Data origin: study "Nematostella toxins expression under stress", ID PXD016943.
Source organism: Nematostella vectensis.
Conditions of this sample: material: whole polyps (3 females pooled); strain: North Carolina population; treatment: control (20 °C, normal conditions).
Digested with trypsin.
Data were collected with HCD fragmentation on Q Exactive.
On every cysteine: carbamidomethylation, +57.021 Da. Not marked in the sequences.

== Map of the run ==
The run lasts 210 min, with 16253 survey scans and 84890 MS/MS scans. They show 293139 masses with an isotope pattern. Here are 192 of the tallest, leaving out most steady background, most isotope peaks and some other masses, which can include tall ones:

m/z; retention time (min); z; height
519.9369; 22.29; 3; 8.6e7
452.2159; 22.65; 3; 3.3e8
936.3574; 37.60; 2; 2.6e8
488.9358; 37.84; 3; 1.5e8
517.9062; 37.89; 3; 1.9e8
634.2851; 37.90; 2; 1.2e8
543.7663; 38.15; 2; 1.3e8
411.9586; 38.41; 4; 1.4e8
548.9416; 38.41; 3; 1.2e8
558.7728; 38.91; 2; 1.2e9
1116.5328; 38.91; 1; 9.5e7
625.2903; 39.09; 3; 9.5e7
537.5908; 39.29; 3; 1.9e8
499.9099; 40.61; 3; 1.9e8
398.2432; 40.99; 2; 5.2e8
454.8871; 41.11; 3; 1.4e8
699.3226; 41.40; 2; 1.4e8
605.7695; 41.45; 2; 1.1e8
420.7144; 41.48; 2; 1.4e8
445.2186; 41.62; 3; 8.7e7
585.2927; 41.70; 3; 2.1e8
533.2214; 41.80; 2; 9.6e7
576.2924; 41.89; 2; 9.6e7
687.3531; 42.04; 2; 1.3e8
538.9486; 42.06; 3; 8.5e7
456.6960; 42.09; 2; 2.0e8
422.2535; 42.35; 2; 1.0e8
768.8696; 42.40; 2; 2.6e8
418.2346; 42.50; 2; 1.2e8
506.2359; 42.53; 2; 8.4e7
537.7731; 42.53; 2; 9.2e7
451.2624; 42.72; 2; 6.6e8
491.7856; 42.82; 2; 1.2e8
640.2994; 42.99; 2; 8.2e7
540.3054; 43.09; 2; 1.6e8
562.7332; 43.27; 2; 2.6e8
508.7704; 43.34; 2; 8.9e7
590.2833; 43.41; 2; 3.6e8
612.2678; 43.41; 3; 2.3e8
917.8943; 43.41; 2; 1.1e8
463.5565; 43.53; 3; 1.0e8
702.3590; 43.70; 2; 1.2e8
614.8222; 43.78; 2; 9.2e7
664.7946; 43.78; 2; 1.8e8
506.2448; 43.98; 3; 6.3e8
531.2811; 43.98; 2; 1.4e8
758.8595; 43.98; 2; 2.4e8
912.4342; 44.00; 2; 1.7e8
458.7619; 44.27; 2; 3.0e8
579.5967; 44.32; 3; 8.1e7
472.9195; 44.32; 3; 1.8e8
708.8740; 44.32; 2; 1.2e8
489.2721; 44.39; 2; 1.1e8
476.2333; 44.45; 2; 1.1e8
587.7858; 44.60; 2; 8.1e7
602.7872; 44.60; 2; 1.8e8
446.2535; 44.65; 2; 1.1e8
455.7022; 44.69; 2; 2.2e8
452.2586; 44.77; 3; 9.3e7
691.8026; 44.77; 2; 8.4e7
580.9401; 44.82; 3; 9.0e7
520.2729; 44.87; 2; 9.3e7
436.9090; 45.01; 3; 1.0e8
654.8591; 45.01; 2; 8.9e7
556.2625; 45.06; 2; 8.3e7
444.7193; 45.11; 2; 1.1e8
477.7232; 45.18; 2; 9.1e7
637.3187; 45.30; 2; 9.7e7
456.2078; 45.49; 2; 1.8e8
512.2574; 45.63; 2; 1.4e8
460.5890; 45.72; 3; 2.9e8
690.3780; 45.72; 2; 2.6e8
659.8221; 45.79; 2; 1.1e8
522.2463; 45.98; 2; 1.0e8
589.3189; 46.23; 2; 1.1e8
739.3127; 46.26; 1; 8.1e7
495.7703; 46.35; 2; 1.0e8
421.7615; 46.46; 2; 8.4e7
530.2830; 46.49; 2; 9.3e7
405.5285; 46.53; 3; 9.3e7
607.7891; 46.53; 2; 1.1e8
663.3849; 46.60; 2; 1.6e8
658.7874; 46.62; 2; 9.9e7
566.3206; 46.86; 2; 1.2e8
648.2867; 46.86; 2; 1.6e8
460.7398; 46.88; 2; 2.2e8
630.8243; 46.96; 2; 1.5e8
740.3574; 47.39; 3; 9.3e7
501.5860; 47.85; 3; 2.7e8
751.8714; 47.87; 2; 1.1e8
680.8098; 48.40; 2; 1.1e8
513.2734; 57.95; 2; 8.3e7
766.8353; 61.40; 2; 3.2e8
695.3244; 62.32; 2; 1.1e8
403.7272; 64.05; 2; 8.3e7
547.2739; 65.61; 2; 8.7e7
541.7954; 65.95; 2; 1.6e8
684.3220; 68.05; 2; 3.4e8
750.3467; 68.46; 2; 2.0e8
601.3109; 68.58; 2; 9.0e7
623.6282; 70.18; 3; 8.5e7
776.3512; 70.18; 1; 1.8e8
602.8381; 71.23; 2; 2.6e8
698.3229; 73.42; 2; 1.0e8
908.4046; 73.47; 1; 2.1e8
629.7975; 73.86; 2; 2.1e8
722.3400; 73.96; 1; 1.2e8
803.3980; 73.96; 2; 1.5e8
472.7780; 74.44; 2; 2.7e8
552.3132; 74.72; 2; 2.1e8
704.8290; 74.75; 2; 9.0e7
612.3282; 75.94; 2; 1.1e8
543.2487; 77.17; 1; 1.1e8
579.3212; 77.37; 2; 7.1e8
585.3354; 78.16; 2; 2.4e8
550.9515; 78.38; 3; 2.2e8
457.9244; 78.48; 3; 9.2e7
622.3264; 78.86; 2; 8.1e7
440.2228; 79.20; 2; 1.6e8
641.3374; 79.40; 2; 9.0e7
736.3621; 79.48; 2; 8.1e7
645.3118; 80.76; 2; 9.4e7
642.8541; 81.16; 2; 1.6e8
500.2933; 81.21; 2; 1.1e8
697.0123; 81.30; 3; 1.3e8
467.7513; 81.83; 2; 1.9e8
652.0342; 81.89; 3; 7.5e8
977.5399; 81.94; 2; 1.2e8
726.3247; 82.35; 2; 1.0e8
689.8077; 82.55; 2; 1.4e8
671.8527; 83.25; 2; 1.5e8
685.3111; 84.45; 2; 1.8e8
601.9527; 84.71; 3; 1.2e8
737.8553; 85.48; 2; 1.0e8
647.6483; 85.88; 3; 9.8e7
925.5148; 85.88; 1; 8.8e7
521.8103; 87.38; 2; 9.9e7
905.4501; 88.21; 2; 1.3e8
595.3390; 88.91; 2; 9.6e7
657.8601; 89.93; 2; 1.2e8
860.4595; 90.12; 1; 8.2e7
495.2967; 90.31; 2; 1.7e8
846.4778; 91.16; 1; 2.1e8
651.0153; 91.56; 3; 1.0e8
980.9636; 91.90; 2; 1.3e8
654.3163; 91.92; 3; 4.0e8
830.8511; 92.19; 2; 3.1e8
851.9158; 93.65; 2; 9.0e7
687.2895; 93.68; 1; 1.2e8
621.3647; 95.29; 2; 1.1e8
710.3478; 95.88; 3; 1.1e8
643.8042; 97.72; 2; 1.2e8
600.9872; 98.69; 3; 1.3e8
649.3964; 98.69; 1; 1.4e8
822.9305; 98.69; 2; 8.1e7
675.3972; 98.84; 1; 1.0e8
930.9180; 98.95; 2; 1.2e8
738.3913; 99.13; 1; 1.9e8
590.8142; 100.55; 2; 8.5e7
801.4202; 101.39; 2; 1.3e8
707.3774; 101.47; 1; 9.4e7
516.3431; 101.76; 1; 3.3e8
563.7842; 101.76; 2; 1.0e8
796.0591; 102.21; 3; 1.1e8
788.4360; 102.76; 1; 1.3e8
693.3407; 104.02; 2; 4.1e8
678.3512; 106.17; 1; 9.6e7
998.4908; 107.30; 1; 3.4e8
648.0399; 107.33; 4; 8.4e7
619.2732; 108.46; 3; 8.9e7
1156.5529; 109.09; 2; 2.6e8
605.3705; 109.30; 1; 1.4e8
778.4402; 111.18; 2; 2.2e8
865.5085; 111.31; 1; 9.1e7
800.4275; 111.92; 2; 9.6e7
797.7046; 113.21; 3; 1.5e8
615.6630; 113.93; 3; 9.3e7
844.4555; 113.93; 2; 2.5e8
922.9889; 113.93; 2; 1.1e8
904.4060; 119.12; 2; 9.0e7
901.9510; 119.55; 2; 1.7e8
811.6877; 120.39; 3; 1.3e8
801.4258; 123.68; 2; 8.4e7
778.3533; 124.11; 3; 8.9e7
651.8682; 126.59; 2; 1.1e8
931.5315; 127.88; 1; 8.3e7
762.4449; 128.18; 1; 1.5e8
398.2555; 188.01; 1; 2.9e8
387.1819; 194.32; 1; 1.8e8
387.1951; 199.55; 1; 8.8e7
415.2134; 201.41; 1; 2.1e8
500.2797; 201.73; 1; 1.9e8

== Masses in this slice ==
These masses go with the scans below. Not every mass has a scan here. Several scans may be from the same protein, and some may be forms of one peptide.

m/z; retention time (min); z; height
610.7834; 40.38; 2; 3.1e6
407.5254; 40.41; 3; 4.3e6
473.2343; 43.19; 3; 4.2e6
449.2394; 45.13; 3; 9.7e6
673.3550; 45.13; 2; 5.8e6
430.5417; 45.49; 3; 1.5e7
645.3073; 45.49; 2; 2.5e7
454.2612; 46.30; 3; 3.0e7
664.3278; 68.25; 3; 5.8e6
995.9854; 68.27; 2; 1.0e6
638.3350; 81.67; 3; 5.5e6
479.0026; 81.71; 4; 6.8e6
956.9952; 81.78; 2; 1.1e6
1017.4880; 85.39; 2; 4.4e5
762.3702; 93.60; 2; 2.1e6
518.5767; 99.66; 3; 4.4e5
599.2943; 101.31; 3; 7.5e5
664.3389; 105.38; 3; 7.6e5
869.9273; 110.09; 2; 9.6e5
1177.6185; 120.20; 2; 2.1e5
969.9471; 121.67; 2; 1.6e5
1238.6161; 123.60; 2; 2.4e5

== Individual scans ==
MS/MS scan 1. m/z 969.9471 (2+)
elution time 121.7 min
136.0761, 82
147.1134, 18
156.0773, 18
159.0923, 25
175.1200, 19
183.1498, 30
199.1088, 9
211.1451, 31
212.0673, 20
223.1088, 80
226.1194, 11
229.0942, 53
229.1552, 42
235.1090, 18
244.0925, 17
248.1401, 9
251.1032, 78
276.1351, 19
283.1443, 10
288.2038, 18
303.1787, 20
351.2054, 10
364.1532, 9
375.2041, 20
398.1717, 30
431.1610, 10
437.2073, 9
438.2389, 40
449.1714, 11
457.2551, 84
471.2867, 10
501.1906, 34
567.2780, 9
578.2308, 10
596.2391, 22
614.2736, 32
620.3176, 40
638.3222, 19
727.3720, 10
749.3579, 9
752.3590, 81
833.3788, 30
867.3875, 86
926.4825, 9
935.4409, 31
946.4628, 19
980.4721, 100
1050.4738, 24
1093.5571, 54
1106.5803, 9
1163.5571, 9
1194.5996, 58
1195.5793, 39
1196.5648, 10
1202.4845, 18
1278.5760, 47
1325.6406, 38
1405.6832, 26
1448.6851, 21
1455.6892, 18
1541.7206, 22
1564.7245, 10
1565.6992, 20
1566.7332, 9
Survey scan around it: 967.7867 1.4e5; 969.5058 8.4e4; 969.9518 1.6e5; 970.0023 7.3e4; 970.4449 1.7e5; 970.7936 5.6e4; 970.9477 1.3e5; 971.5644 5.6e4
Candidate: SYFSEMTLLDGGAESGFK, probability 0.99
Annotated peaks: immonium Y (136.0761); y1 (147.1134); a2 (223.1088); FS internal (235.1090); b2 (251.1032); y3 (351.2054); FSE internal (364.1532); b3 (398.1717); y4 (438.2389); SEMT internal (449.1714); y5 (567.2780); b5-H2O (596.2391); y6 (638.3222); y8 (752.3590); y9 (867.3875); y10 (980.4721); y11 (1093.5571); y12 (1194.5996); y13 (1325.6406); y15 (1541.7206)

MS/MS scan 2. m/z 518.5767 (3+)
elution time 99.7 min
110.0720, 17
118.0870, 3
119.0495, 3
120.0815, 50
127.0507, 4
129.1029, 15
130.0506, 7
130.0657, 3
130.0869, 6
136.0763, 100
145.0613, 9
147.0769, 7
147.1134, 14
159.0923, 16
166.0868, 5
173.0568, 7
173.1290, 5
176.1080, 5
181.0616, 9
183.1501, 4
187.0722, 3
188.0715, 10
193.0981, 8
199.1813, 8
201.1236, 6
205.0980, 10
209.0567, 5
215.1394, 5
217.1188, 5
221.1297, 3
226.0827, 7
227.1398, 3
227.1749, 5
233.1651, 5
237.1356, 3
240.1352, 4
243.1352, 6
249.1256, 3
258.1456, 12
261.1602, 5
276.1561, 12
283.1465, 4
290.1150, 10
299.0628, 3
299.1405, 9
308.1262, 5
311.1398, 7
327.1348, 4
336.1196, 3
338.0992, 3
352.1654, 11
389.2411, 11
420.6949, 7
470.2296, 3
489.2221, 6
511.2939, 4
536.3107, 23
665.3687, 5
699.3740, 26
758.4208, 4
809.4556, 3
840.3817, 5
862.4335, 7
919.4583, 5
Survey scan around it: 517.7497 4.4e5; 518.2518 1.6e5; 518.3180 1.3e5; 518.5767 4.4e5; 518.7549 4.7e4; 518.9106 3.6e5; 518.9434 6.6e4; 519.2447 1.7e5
Candidate: ENEELVHDVHFW, probability 0.80
Annotated peaks: immonium H (110.0720); immonium F (120.0815); immonium W (159.0923); y1 (205.0980); b2-H2O (226.0827); y2 (352.1654); y6^2 (420.6949); y7^2 (470.2296); y3 (489.2221); y6 (840.3817)

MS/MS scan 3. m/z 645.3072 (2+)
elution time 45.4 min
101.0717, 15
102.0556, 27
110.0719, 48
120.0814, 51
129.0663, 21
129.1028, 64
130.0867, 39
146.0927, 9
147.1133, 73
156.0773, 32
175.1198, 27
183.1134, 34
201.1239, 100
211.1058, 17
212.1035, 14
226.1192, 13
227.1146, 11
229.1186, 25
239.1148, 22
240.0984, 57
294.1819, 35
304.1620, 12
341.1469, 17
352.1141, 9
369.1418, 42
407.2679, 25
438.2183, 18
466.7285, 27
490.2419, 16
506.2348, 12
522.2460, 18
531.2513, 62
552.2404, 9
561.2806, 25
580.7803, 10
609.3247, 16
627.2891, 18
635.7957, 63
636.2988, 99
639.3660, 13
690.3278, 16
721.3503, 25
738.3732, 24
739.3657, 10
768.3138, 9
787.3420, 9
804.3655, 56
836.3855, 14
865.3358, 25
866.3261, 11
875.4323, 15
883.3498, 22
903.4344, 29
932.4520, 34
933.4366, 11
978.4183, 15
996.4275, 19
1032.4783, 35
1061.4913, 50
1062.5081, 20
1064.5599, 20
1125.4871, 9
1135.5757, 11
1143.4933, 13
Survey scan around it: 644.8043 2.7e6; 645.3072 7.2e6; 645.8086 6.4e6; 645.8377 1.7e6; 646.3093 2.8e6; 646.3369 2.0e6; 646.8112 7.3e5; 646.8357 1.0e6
Candidate: EVEGHESDLFK, probability 0.99
Annotated peaks: a1 (102.0556); immonium H (110.0719); immonium F (120.0814); y1-H2O (129.1028); y1-NH3 (130.0867); y1 (147.1133); a2 (201.1239); b2-H2O (211.1058); b2 (229.1186); y2 (294.1819); b6^2 (341.1469); y3 (407.2679); y7^2 (438.2183); y8^2 (466.7285); y9-H2O^2 (522.2460); y9^2 (531.2513); b5 (552.2404); y10^2 (580.7803); y5 (609.3247); prec-H2O^2 (636.2988); y6-NH3 (721.3503); y6 (738.3732); b7 (768.3138); b8-H2O (865.3358); y7 (875.4323); b8 (883.3498); y8 (932.4520); b9-H2O (978.4183); b9 (996.4275); y9 (1061.4913); b10-H2O (1125.4871); b10 (1143.4933)

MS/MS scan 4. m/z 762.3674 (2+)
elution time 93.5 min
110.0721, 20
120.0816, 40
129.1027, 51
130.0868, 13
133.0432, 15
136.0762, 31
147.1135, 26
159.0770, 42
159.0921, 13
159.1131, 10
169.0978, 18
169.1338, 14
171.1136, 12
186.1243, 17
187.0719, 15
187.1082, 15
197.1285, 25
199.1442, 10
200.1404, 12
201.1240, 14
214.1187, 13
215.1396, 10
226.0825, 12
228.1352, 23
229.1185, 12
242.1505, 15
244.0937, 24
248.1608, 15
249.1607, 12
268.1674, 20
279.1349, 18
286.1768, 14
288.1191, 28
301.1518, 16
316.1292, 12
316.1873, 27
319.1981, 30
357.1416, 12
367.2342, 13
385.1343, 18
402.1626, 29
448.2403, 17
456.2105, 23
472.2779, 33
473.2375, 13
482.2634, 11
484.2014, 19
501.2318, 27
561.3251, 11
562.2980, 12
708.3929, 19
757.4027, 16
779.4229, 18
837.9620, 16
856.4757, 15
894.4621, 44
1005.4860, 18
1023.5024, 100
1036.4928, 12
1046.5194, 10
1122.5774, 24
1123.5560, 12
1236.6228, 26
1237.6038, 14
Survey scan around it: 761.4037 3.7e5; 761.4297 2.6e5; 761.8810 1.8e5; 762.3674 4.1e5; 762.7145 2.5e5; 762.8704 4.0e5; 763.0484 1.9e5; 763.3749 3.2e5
Candidate: TGENVEDAFLETAK, probability 0.99
Annotated peaks: immonium F (120.0816); y1-H2O (129.1027); y1-NH3 (130.0868); y1 (147.1135); b2 (159.0770); NV-CO internal (186.1243); GE internal (187.0719); y2-H2O (200.1404); y2-NH3 (201.1240); NV internal (214.1187); EN-H2O internal (226.0825); VE internal (229.1185); EN internal (244.0937); b3 (288.1191); y3 (319.1981); b4-NH3 (385.1343); b4 (402.1626); y4 (448.2403); a5 (473.2375); b5-NH3 (484.2014); b5 (501.2318); y5 (561.3251); y6 (708.3929); y7 (779.4229); y8 (894.4621); y9-H2O (1005.4860); y9 (1023.5024); y10 (1122.5774); y11 (1236.6228)

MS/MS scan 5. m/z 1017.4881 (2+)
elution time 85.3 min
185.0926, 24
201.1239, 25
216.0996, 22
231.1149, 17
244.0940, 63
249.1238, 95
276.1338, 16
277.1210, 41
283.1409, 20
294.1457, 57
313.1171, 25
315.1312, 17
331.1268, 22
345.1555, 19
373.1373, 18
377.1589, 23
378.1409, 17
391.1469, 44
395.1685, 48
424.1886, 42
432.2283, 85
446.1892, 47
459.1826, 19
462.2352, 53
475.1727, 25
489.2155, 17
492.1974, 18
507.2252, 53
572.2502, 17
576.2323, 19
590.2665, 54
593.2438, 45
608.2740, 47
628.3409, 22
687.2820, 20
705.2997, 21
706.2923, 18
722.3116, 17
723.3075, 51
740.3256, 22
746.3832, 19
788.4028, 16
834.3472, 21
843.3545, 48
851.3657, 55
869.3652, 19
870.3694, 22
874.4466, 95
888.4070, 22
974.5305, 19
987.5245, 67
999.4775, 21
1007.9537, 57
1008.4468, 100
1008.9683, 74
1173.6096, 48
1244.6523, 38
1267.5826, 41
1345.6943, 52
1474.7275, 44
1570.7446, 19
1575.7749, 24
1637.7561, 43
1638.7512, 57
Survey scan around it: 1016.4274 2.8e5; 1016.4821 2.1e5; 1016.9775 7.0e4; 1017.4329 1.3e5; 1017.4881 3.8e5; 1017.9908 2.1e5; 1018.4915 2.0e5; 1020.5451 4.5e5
Candidate: (carb)-ESAQTETAWIGAGEKPGMK, probability 0.55
Annotated peaks: b3-H2O (313.1171); GAGE internal (315.1312); b3 (331.1268); y4 (432.2283); b4 (459.1826); y7 (746.3832); y15^2 (788.4028); b8-H2O (843.3545); y9 (874.4466); y10 (987.5245); prec-NH3^2 (1008.9683); y11 (1173.6096); y12 (1244.6523); y13 (1345.6943); y14 (1474.7275); y15 (1575.7749)

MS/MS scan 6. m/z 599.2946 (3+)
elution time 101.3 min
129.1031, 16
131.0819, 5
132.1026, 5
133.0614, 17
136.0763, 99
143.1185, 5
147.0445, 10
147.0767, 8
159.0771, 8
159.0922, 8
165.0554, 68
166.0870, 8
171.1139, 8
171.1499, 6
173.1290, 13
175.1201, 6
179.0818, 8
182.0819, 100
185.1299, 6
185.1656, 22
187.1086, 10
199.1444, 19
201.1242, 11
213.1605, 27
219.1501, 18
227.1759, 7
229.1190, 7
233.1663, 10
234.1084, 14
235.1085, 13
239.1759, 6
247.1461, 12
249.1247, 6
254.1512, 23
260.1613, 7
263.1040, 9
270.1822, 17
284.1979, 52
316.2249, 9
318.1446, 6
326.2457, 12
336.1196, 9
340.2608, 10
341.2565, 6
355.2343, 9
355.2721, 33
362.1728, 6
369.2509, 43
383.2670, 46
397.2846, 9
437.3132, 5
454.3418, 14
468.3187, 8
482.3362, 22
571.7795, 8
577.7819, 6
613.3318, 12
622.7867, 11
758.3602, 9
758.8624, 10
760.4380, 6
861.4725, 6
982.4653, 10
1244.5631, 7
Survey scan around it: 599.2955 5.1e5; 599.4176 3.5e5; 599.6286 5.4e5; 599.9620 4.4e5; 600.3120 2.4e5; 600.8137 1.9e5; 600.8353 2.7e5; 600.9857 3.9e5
Candidate: GTLPDHEKEFVFDVY, probability 0.70
Annotated peaks: a2 (131.0819); immonium Y (136.0763); b2 (159.0771); y1 (182.0819); b3-H2O (254.1512); VFD internal (362.1728); b10^2 (577.7819); b13^2 (758.3602); b13^2 13C (758.8624)

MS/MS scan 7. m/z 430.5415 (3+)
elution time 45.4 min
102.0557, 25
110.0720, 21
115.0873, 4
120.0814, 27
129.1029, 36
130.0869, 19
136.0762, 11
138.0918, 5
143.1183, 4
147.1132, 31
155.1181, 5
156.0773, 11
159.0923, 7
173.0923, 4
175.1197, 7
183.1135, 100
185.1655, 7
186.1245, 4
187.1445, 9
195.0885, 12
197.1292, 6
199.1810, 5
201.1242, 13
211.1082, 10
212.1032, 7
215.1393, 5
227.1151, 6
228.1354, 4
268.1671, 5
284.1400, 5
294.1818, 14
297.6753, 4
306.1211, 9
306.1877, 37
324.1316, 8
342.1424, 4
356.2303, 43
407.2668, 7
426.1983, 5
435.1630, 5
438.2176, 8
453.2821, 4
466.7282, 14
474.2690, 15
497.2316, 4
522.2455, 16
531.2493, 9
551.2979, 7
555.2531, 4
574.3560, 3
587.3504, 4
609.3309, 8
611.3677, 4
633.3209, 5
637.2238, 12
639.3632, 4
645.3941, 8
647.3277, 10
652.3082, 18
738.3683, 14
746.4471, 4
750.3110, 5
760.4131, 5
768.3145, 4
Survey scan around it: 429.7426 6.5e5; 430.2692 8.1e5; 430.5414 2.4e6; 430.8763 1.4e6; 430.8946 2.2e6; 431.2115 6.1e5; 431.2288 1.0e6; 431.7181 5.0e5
The same neutral mass as scan 3, in a different charge state and at about the same time. Recurring here: scan 3's y1, y2, y3, y5, y6, y7^2, y8^2 and y9^2.
Candidate: EVEGHESDLFK, probability 0.99
Annotated peaks: a1 (102.0557); immonium H (110.0720); immonium F (120.0814); y1-H2O (129.1029); y1-NH3 (130.0869); y1 (147.1132); a2 (201.1242); b2-H2O (211.1082); y2 (294.1818); EGH-H2O internal (306.1211); EGH internal (324.1316); y3 (407.2668); y7^2 (438.2176); y8^2 (466.7282); y9-H2O^2 (522.2455); y9^2 (531.2493); y5 (609.3309); y6 (738.3683); b7-H2O (750.3110); b7 (768.3145)

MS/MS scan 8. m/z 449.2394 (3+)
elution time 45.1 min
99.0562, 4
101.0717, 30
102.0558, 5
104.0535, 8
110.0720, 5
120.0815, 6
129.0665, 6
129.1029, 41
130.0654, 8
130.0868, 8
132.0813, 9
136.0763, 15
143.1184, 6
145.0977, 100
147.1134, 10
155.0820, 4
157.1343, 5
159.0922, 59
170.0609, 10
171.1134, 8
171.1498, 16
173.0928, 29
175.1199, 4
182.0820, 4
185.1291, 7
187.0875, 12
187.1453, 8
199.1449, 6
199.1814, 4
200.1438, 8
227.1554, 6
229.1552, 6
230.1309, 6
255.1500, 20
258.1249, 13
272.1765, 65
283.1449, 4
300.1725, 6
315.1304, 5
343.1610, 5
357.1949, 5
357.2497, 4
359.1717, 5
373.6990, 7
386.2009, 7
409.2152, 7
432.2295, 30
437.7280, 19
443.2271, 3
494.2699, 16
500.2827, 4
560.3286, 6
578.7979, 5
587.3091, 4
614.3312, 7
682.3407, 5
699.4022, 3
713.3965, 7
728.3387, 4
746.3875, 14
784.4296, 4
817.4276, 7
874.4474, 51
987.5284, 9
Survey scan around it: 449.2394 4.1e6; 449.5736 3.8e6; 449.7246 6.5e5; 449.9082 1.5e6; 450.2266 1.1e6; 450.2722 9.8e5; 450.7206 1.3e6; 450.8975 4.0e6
Candidate: TAWIGAGEKPGMK, probability 0.99
Annotated peaks: GA-CO internal (101.0717); immonium E (102.0558); immonium M (104.0535); GA internal (129.0665); y1-H2O (129.1029); y1-NH3 (130.0868); IG-CO internal (143.1184); a2 (145.0977); y1 (147.1134); b2-H2O (155.0820); immonium W (159.0922); IG internal (171.1134); b2 (173.0928); AW-CO internal (230.1309); AW internal (258.1249); WI-CO internal (272.1765); WI internal (300.1725); GAGE internal (315.1304); WIG internal (357.1949); b3 (359.1717); y7^2 (373.6990); y8^2 (409.2152); y4 (432.2295); y9^2 (437.7280); y10^2 (494.2699); y5 (560.3286); y11-NH3^2 (578.7979); y11^2 (587.3091); y7 (746.3875); y8 (817.4276); y9 (874.4474); y10 (987.5284)

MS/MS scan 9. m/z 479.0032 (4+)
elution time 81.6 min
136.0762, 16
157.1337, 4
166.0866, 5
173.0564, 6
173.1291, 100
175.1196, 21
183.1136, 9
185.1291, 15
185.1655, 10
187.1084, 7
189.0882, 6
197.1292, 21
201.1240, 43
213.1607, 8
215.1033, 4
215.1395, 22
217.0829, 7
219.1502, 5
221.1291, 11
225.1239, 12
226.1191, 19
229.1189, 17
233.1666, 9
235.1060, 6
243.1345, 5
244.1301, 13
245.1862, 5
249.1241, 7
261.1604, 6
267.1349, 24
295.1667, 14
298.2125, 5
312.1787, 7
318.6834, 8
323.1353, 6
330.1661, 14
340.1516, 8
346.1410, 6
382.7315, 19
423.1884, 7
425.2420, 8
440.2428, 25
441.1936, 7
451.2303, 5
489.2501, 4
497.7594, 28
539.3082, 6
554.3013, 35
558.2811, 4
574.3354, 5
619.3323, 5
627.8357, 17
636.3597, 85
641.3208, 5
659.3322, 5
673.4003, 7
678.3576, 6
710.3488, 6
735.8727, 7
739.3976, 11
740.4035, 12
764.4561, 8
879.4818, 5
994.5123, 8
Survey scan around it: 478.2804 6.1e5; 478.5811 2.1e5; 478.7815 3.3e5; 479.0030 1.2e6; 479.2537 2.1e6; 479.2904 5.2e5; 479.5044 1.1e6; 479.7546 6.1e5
Candidate: TVELDTFLDDKPVQHR, probability 0.99
Annotated peaks: a2 (173.1291); y1 (175.1196); b2-H2O (183.1136); DT-CO internal (189.0882); PV internal (197.1292); b2 (201.1240); EL-CO internal (215.1395); DT internal (217.0829); TF-CO internal (221.1291); EL-H2O internal (225.1239); VE internal (229.1189); FL-CO internal (233.1666); EL internal (243.1345); DK internal (244.1301); TF internal (249.1241); FL internal (261.1604); y2 (312.1787); y5^2 (318.6834); b3 (330.1661); y6^2 (382.7315); b4-H2O (425.2420); y3 (440.2428); y8-NH3^2 (489.2501); y8^2 (497.7594); y4 (539.3082); y9^2 (554.3013); b5 (558.2811); y5-NH3 (619.3323); y10^2 (627.8357); y5 (636.3597); b6-H2O (641.3208); b6 (659.3322); y11^2 (678.3576); y12^2 (735.8727); y6 (764.4561); y7 (879.4818); y8 (994.5123)

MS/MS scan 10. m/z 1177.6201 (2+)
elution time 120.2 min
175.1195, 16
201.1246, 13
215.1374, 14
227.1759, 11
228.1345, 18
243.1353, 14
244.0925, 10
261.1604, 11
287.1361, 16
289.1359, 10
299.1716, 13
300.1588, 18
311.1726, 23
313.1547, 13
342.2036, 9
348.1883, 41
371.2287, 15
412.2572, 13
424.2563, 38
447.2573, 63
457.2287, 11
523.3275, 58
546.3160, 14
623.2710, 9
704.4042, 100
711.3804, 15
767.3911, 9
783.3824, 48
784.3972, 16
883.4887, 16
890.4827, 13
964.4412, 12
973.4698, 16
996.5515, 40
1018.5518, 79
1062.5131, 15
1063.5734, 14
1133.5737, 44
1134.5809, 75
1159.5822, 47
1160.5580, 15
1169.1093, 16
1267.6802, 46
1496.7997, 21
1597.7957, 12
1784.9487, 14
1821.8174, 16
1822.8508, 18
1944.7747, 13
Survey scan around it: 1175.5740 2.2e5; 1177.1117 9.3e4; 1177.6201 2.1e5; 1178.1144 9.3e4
Candidate: ELVDLCKDIGFSGPYLVVSNK selected as M+1, probability 0.99
Annotated peaks: a2 (215.1374); b2 (243.1353); y2 (261.1604); b3 (342.2036); y3 (348.1883); y4 (447.2573); b4 (457.2287); y5 (546.3160); b8 (973.4698); y10 (1063.5734); y12 (1267.6802)

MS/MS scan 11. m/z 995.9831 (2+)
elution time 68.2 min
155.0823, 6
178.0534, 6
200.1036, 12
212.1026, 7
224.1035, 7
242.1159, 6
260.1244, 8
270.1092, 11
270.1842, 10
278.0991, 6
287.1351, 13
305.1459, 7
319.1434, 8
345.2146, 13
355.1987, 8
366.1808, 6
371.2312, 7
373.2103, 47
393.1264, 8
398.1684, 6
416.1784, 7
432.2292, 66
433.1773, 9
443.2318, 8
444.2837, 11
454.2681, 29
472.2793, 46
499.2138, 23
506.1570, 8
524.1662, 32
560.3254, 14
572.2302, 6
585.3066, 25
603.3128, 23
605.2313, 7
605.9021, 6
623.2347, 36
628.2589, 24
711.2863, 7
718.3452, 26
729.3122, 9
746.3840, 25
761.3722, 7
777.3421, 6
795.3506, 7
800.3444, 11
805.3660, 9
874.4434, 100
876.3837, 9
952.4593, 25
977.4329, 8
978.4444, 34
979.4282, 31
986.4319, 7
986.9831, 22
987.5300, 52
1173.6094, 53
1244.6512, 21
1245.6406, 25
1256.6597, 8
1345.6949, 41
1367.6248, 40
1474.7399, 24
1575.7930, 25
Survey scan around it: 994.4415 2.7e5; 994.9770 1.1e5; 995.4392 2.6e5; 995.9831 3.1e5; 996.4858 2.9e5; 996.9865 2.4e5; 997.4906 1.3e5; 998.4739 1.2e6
Compared with scan 8, this peptide measures about 645.26 Da heavier. Recurring here: that scan's y4, y5, y7, y9 and y10.
Candidate: ESAQTETAWIGAGEKPGMK, probability 0.99
Annotated peaks: PG internal (155.0823); AQ internal (200.1036); a3 (260.1244); b3-H2O (270.1092); SAQ internal (287.1351); EKP internal (355.1987); b4-H2O (398.1684); b4 (416.1784); y4 (432.2292); b5-H2O (499.2138); y5 (560.3254); b6-H2O (628.2589); b7-H2O (729.3122); y7 (746.3840); b8-H2O (800.3444); y9 (874.4434); b9-H2O (986.4319); prec-H2O^2 (986.9831); y10 (987.5300); y11 (1173.6094); y12 (1244.6512); y13 (1345.6949); y14 (1474.7399); y15 (1575.7930)

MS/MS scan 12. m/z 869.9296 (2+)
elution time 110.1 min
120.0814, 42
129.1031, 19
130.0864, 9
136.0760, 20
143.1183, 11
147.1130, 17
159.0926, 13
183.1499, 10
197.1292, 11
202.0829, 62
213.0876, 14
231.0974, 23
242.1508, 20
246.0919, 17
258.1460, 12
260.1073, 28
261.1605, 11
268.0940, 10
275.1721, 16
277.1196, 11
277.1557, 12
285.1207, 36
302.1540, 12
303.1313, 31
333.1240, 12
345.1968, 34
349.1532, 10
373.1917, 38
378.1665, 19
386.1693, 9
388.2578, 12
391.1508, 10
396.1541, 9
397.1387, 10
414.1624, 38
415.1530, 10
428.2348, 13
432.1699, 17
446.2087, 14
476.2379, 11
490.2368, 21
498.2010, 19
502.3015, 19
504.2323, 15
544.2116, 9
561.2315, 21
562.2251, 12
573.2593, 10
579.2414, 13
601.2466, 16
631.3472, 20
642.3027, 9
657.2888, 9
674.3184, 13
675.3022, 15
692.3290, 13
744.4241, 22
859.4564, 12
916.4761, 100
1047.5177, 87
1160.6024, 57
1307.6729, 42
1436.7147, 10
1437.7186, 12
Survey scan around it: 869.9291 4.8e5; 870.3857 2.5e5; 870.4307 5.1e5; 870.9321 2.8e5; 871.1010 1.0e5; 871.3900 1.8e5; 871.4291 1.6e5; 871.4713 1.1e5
Candidate: SNTEFLMGDIENLQK, probability 0.99
Annotated peaks: immonium F (120.0814); y1-H2O (129.1031); y1-NH3 (130.0864); y1 (147.1130); b2 (202.0829); TE-H2O internal (213.0876); TE internal (231.0974); LQ internal (242.1508); y2-NH3 (258.1460); FL internal (261.1605); y2 (275.1721); EF internal (277.1196); b3-H2O (285.1207); LMG internal (302.1540); b3 (303.1313); TEF internal (378.1665); y3 (388.2578); b4-H2O (414.1624); b4 (432.1699); y4 (502.3015); b5-H2O (561.2315); b5 (579.2414); y5 (631.3472); b6-H2O (674.3184); b6-NH3 (675.3022); b6 (692.3290); y6 (744.4241); y7 (859.4564); y8 (916.4761); y9 (1047.5177); y10 (1160.6024); y11 (1307.6729); y12 (1436.7147); y12 13C (1437.7186)

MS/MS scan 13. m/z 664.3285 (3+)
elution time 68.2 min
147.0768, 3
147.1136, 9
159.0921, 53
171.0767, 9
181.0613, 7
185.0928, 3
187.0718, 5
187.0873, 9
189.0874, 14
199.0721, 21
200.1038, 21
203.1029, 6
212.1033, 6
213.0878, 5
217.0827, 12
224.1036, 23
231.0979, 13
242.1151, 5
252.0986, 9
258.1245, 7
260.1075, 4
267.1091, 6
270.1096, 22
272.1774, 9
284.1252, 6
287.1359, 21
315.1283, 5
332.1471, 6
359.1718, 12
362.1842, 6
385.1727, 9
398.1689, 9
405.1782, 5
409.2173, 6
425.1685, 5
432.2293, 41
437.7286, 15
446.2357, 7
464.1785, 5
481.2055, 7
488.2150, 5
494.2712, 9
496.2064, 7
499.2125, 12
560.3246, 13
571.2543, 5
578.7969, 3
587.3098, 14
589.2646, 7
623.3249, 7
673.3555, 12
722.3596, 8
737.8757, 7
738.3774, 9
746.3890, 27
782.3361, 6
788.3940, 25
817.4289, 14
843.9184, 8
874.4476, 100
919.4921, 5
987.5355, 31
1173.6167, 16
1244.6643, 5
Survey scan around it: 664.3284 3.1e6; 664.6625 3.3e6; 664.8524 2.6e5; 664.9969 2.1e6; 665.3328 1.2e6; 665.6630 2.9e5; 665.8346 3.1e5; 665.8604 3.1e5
Same neutral mass as scan 11, at another charge and at about the same time. The peaks in common include scan 11's y4, y5, y7, y9, y10, y11 and y12.
Candidate: ESAQTETAWIGAGEKPGMK, probability 0.99
Annotated peaks: y1 (147.1136); immonium W (159.0921); GE internal (187.0718); a2 (189.0874); b2-H2O (199.0721); AQ internal (200.1038); TE-CO internal (203.1029); TE-H2O internal (213.0878); b2 (217.0827); TE internal (231.0979); AW internal (258.1245); b3-H2O (270.1096); SAQ internal (287.1359); TET internal (332.1471); TAW internal (359.1718); b4-H2O (398.1689); y8^2 (409.2173); y4 (432.2293); y9^2 (437.7286); ETAW internal (488.2150); y10^2 (494.2712); b5-H2O (499.2125); y5 (560.3246); y11-NH3^2 (578.7969); y11^2 (587.3098); y13^2 (673.3555); y14^2 (737.8757); y14^2 13C (738.3774); y7 (746.3890); y15^2 (788.3940); y8 (817.4289); y16-NH3^2 (843.9184); y9 (874.4476); y10 (987.5355); y11 (1173.6167); y12 (1244.6643)

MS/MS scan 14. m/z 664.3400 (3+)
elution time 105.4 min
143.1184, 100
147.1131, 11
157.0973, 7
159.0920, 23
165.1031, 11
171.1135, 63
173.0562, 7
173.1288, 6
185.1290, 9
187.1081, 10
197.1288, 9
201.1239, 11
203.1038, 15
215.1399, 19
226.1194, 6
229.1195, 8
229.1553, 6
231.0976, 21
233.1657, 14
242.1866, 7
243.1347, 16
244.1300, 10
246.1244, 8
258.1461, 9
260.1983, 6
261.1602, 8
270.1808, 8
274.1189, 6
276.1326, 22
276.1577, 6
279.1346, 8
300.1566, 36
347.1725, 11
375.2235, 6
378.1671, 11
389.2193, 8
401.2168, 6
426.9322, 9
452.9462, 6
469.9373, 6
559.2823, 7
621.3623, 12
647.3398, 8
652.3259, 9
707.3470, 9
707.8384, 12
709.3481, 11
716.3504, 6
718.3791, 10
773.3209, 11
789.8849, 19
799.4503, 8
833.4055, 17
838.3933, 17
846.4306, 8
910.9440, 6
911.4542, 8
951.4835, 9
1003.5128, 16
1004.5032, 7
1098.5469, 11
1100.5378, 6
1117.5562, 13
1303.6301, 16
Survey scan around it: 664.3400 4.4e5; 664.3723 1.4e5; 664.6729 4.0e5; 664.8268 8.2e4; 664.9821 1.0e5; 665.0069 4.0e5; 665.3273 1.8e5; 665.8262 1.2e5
Candidate: GLELFQWNGIDANKEEK, probability 0.99
Annotated peaks: a2 (143.1184); y1 (147.1131); immonium W (159.0920); b2 (171.1135); ID-CO internal (201.1239); y3^2 (203.1038); LE-CO internal (215.1399); ID internal (229.1195); LF-CO internal (233.1657); LE internal (243.1347); y2-H2O (258.1461); LF internal (261.1602); y2 (276.1577); b3 (300.1566); LFQ internal (389.2193); y10^2 (559.2823); y5 (647.3398); y11^2 (652.3259); y12-H2O^2 (707.3470); y12-NH3^2 (707.8384); y12^2 (716.3504); y6 (718.3791); y13^2 (789.8849); y7 (833.4055); y14^2 (846.4306); y15^2 (910.9440); y9 (1003.5128); y10-NH3 (1100.5378); y10 (1117.5562); y11 (1303.6301)

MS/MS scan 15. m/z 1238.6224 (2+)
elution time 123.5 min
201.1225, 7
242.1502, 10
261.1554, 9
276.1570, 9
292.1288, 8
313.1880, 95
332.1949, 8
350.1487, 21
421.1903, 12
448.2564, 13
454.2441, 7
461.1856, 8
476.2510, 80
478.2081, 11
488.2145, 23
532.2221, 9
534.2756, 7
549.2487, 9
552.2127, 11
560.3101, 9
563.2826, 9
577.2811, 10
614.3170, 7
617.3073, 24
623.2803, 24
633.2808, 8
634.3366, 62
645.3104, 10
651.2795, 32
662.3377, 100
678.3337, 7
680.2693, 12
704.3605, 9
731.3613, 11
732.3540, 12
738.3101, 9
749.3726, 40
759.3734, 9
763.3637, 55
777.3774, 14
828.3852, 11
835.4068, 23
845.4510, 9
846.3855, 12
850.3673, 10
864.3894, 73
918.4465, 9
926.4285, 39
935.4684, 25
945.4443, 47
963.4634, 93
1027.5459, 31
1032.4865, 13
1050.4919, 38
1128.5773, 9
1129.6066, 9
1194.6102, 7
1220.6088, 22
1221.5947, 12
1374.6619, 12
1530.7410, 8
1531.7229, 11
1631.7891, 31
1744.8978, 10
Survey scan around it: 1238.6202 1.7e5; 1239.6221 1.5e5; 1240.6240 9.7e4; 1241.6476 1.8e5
Candidate: LVGEEGFITGVDMTPEQLDIANK, probability 0.90
Annotated peaks: y2 (261.1554); y3 (332.1949); y5 (560.3101); a7 (704.3605); b7 (732.3540); b8 (845.4510); y9 (1027.5459); y10 (1128.5773); y12 (1374.6619); y14 (1530.7410); y15 (1631.7891); y16 (1744.8978)

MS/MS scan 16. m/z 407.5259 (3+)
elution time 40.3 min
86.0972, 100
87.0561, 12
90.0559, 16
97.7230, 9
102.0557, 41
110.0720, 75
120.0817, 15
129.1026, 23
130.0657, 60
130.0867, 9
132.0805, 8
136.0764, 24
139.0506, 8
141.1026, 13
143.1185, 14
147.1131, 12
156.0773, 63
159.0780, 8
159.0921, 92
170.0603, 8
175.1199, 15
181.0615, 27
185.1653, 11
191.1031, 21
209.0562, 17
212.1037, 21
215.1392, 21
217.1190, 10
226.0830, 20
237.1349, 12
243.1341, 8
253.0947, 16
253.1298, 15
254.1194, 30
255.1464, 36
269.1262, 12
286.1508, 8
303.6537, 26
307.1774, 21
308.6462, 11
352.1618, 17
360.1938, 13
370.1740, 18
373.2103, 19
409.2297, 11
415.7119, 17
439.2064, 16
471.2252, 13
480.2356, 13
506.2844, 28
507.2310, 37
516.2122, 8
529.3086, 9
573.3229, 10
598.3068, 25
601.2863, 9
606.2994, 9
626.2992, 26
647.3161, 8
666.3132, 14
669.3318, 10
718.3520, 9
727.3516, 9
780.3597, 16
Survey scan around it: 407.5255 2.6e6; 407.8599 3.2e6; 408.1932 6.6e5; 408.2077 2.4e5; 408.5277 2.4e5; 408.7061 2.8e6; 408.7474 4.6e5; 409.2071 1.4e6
Candidate: ENEELVHDVH, probability 0.99
Annotated peaks: immonium L/I (86.0972); immonium N (87.0561); a1 (102.0557); immonium H (110.0720); y1 (156.0773); b2-H2O (226.0830); y2-H2O (237.1349); y4^2 (254.1194); y2 (255.1464); y5^2 (303.6537); y3-H2O (352.1618); y6^2 (360.1938); y3 (370.1740); y7-H2O^2 (415.7119); y8-H2O^2 (480.2356); y4 (507.2310); y5 (606.2994)

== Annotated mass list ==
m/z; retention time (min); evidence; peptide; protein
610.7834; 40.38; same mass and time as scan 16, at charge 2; ENEELVHDVH; Gelsolin-like domain-containing protein (A7S7K4)
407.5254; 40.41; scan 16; ENEELVHDVH; Gelsolin-like domain-containing protein (A7S7K4)
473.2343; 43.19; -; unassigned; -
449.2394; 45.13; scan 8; TAWIGAGEKPGMK; Gelsolin-like domain-containing protein (A7S7K4)
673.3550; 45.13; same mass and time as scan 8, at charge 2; TAWIGAGEKPGMK; Gelsolin-like domain-containing protein (A7S7K4)
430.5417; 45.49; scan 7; EVEGHESDLFK; Gelsolin-like domain-containing protein (A7S7K4)
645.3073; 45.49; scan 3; EVEGHESDLFK; Gelsolin-like domain-containing protein (A7S7K4)
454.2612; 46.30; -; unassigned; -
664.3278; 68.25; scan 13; ESAQTETAWIGAGEKPGMK; Gelsolin-like domain-containing protein (A7S7K4)
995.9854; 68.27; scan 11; ESAQTETAWIGAGEKPGMK; Gelsolin-like domain-containing protein (A7S7K4)
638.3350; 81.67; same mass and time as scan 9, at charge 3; TVELDTFLDDKPVQHR; Gelsolin-like domain-containing protein (A7S7K4)
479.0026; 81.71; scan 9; TVELDTFLDDKPVQHR; Gelsolin-like domain-containing protein (A7S7K4)
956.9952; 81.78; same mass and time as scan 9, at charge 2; TVELDTFLDDKPVQHR; Gelsolin-like domain-containing protein (A7S7K4)
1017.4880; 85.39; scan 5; (carb)-ESAQTETAWIGAGEKPGMK (uncertain); Gelsolin-like domain-containing protein (A7S7K4), if the peptide is right
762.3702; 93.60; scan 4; TGENVEDAFLETAK; Ras-related protein Rab-14 (A7RZ04)
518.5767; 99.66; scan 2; ENEELVHDVHFW (uncertain); Gelsolin-like domain-containing protein (A7S7K4), if the peptide is right
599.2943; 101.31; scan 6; GTLPDHEKEFVFDVY (uncertain); Arsenite methyltransferase (A7RZM6), if the peptide is right
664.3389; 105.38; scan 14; GLELFQWNGIDANKEEK; Gelsolin-like domain-containing protein (A7S7K4)
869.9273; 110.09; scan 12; SNTEFLMGDIENLQK; Arsenite methyltransferase (A7RZM6)
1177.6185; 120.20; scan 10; ELVDLCKDIGFSGPYLVVSNK selected as M+1; Arsenite methyltransferase (A7RZM6)
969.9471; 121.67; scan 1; SYFSEMTLLDGGAESGFK; Gelsolin-like domain-containing protein (A7S7K4)
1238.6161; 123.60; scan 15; LVGEEGFITGVDMTPEQLDIANK; Arsenite methyltransferase (A7RZM6)

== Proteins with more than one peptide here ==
- Scans 1, 3, 7, 8, 9, 11, 13, 14 and 16: 7 peptides of Gelsolin-like domain-containing protein (NEMVEDRAFT_v1g243391, A7S7K4). These scans cover residues 31-49, 83-92, 111-155 and 199-215 of its 366 residues. Scans 2 and 5 may belong here too.
- Scans 10, 12 and 15: 3 peptides of Arsenite methyltransferase (NEMVEDRAFT_v1g98842, A7RZM6). These scans cover residues 88-110, 124-138 and 212-232 of its 367 residues. Scan 6 may belong here too.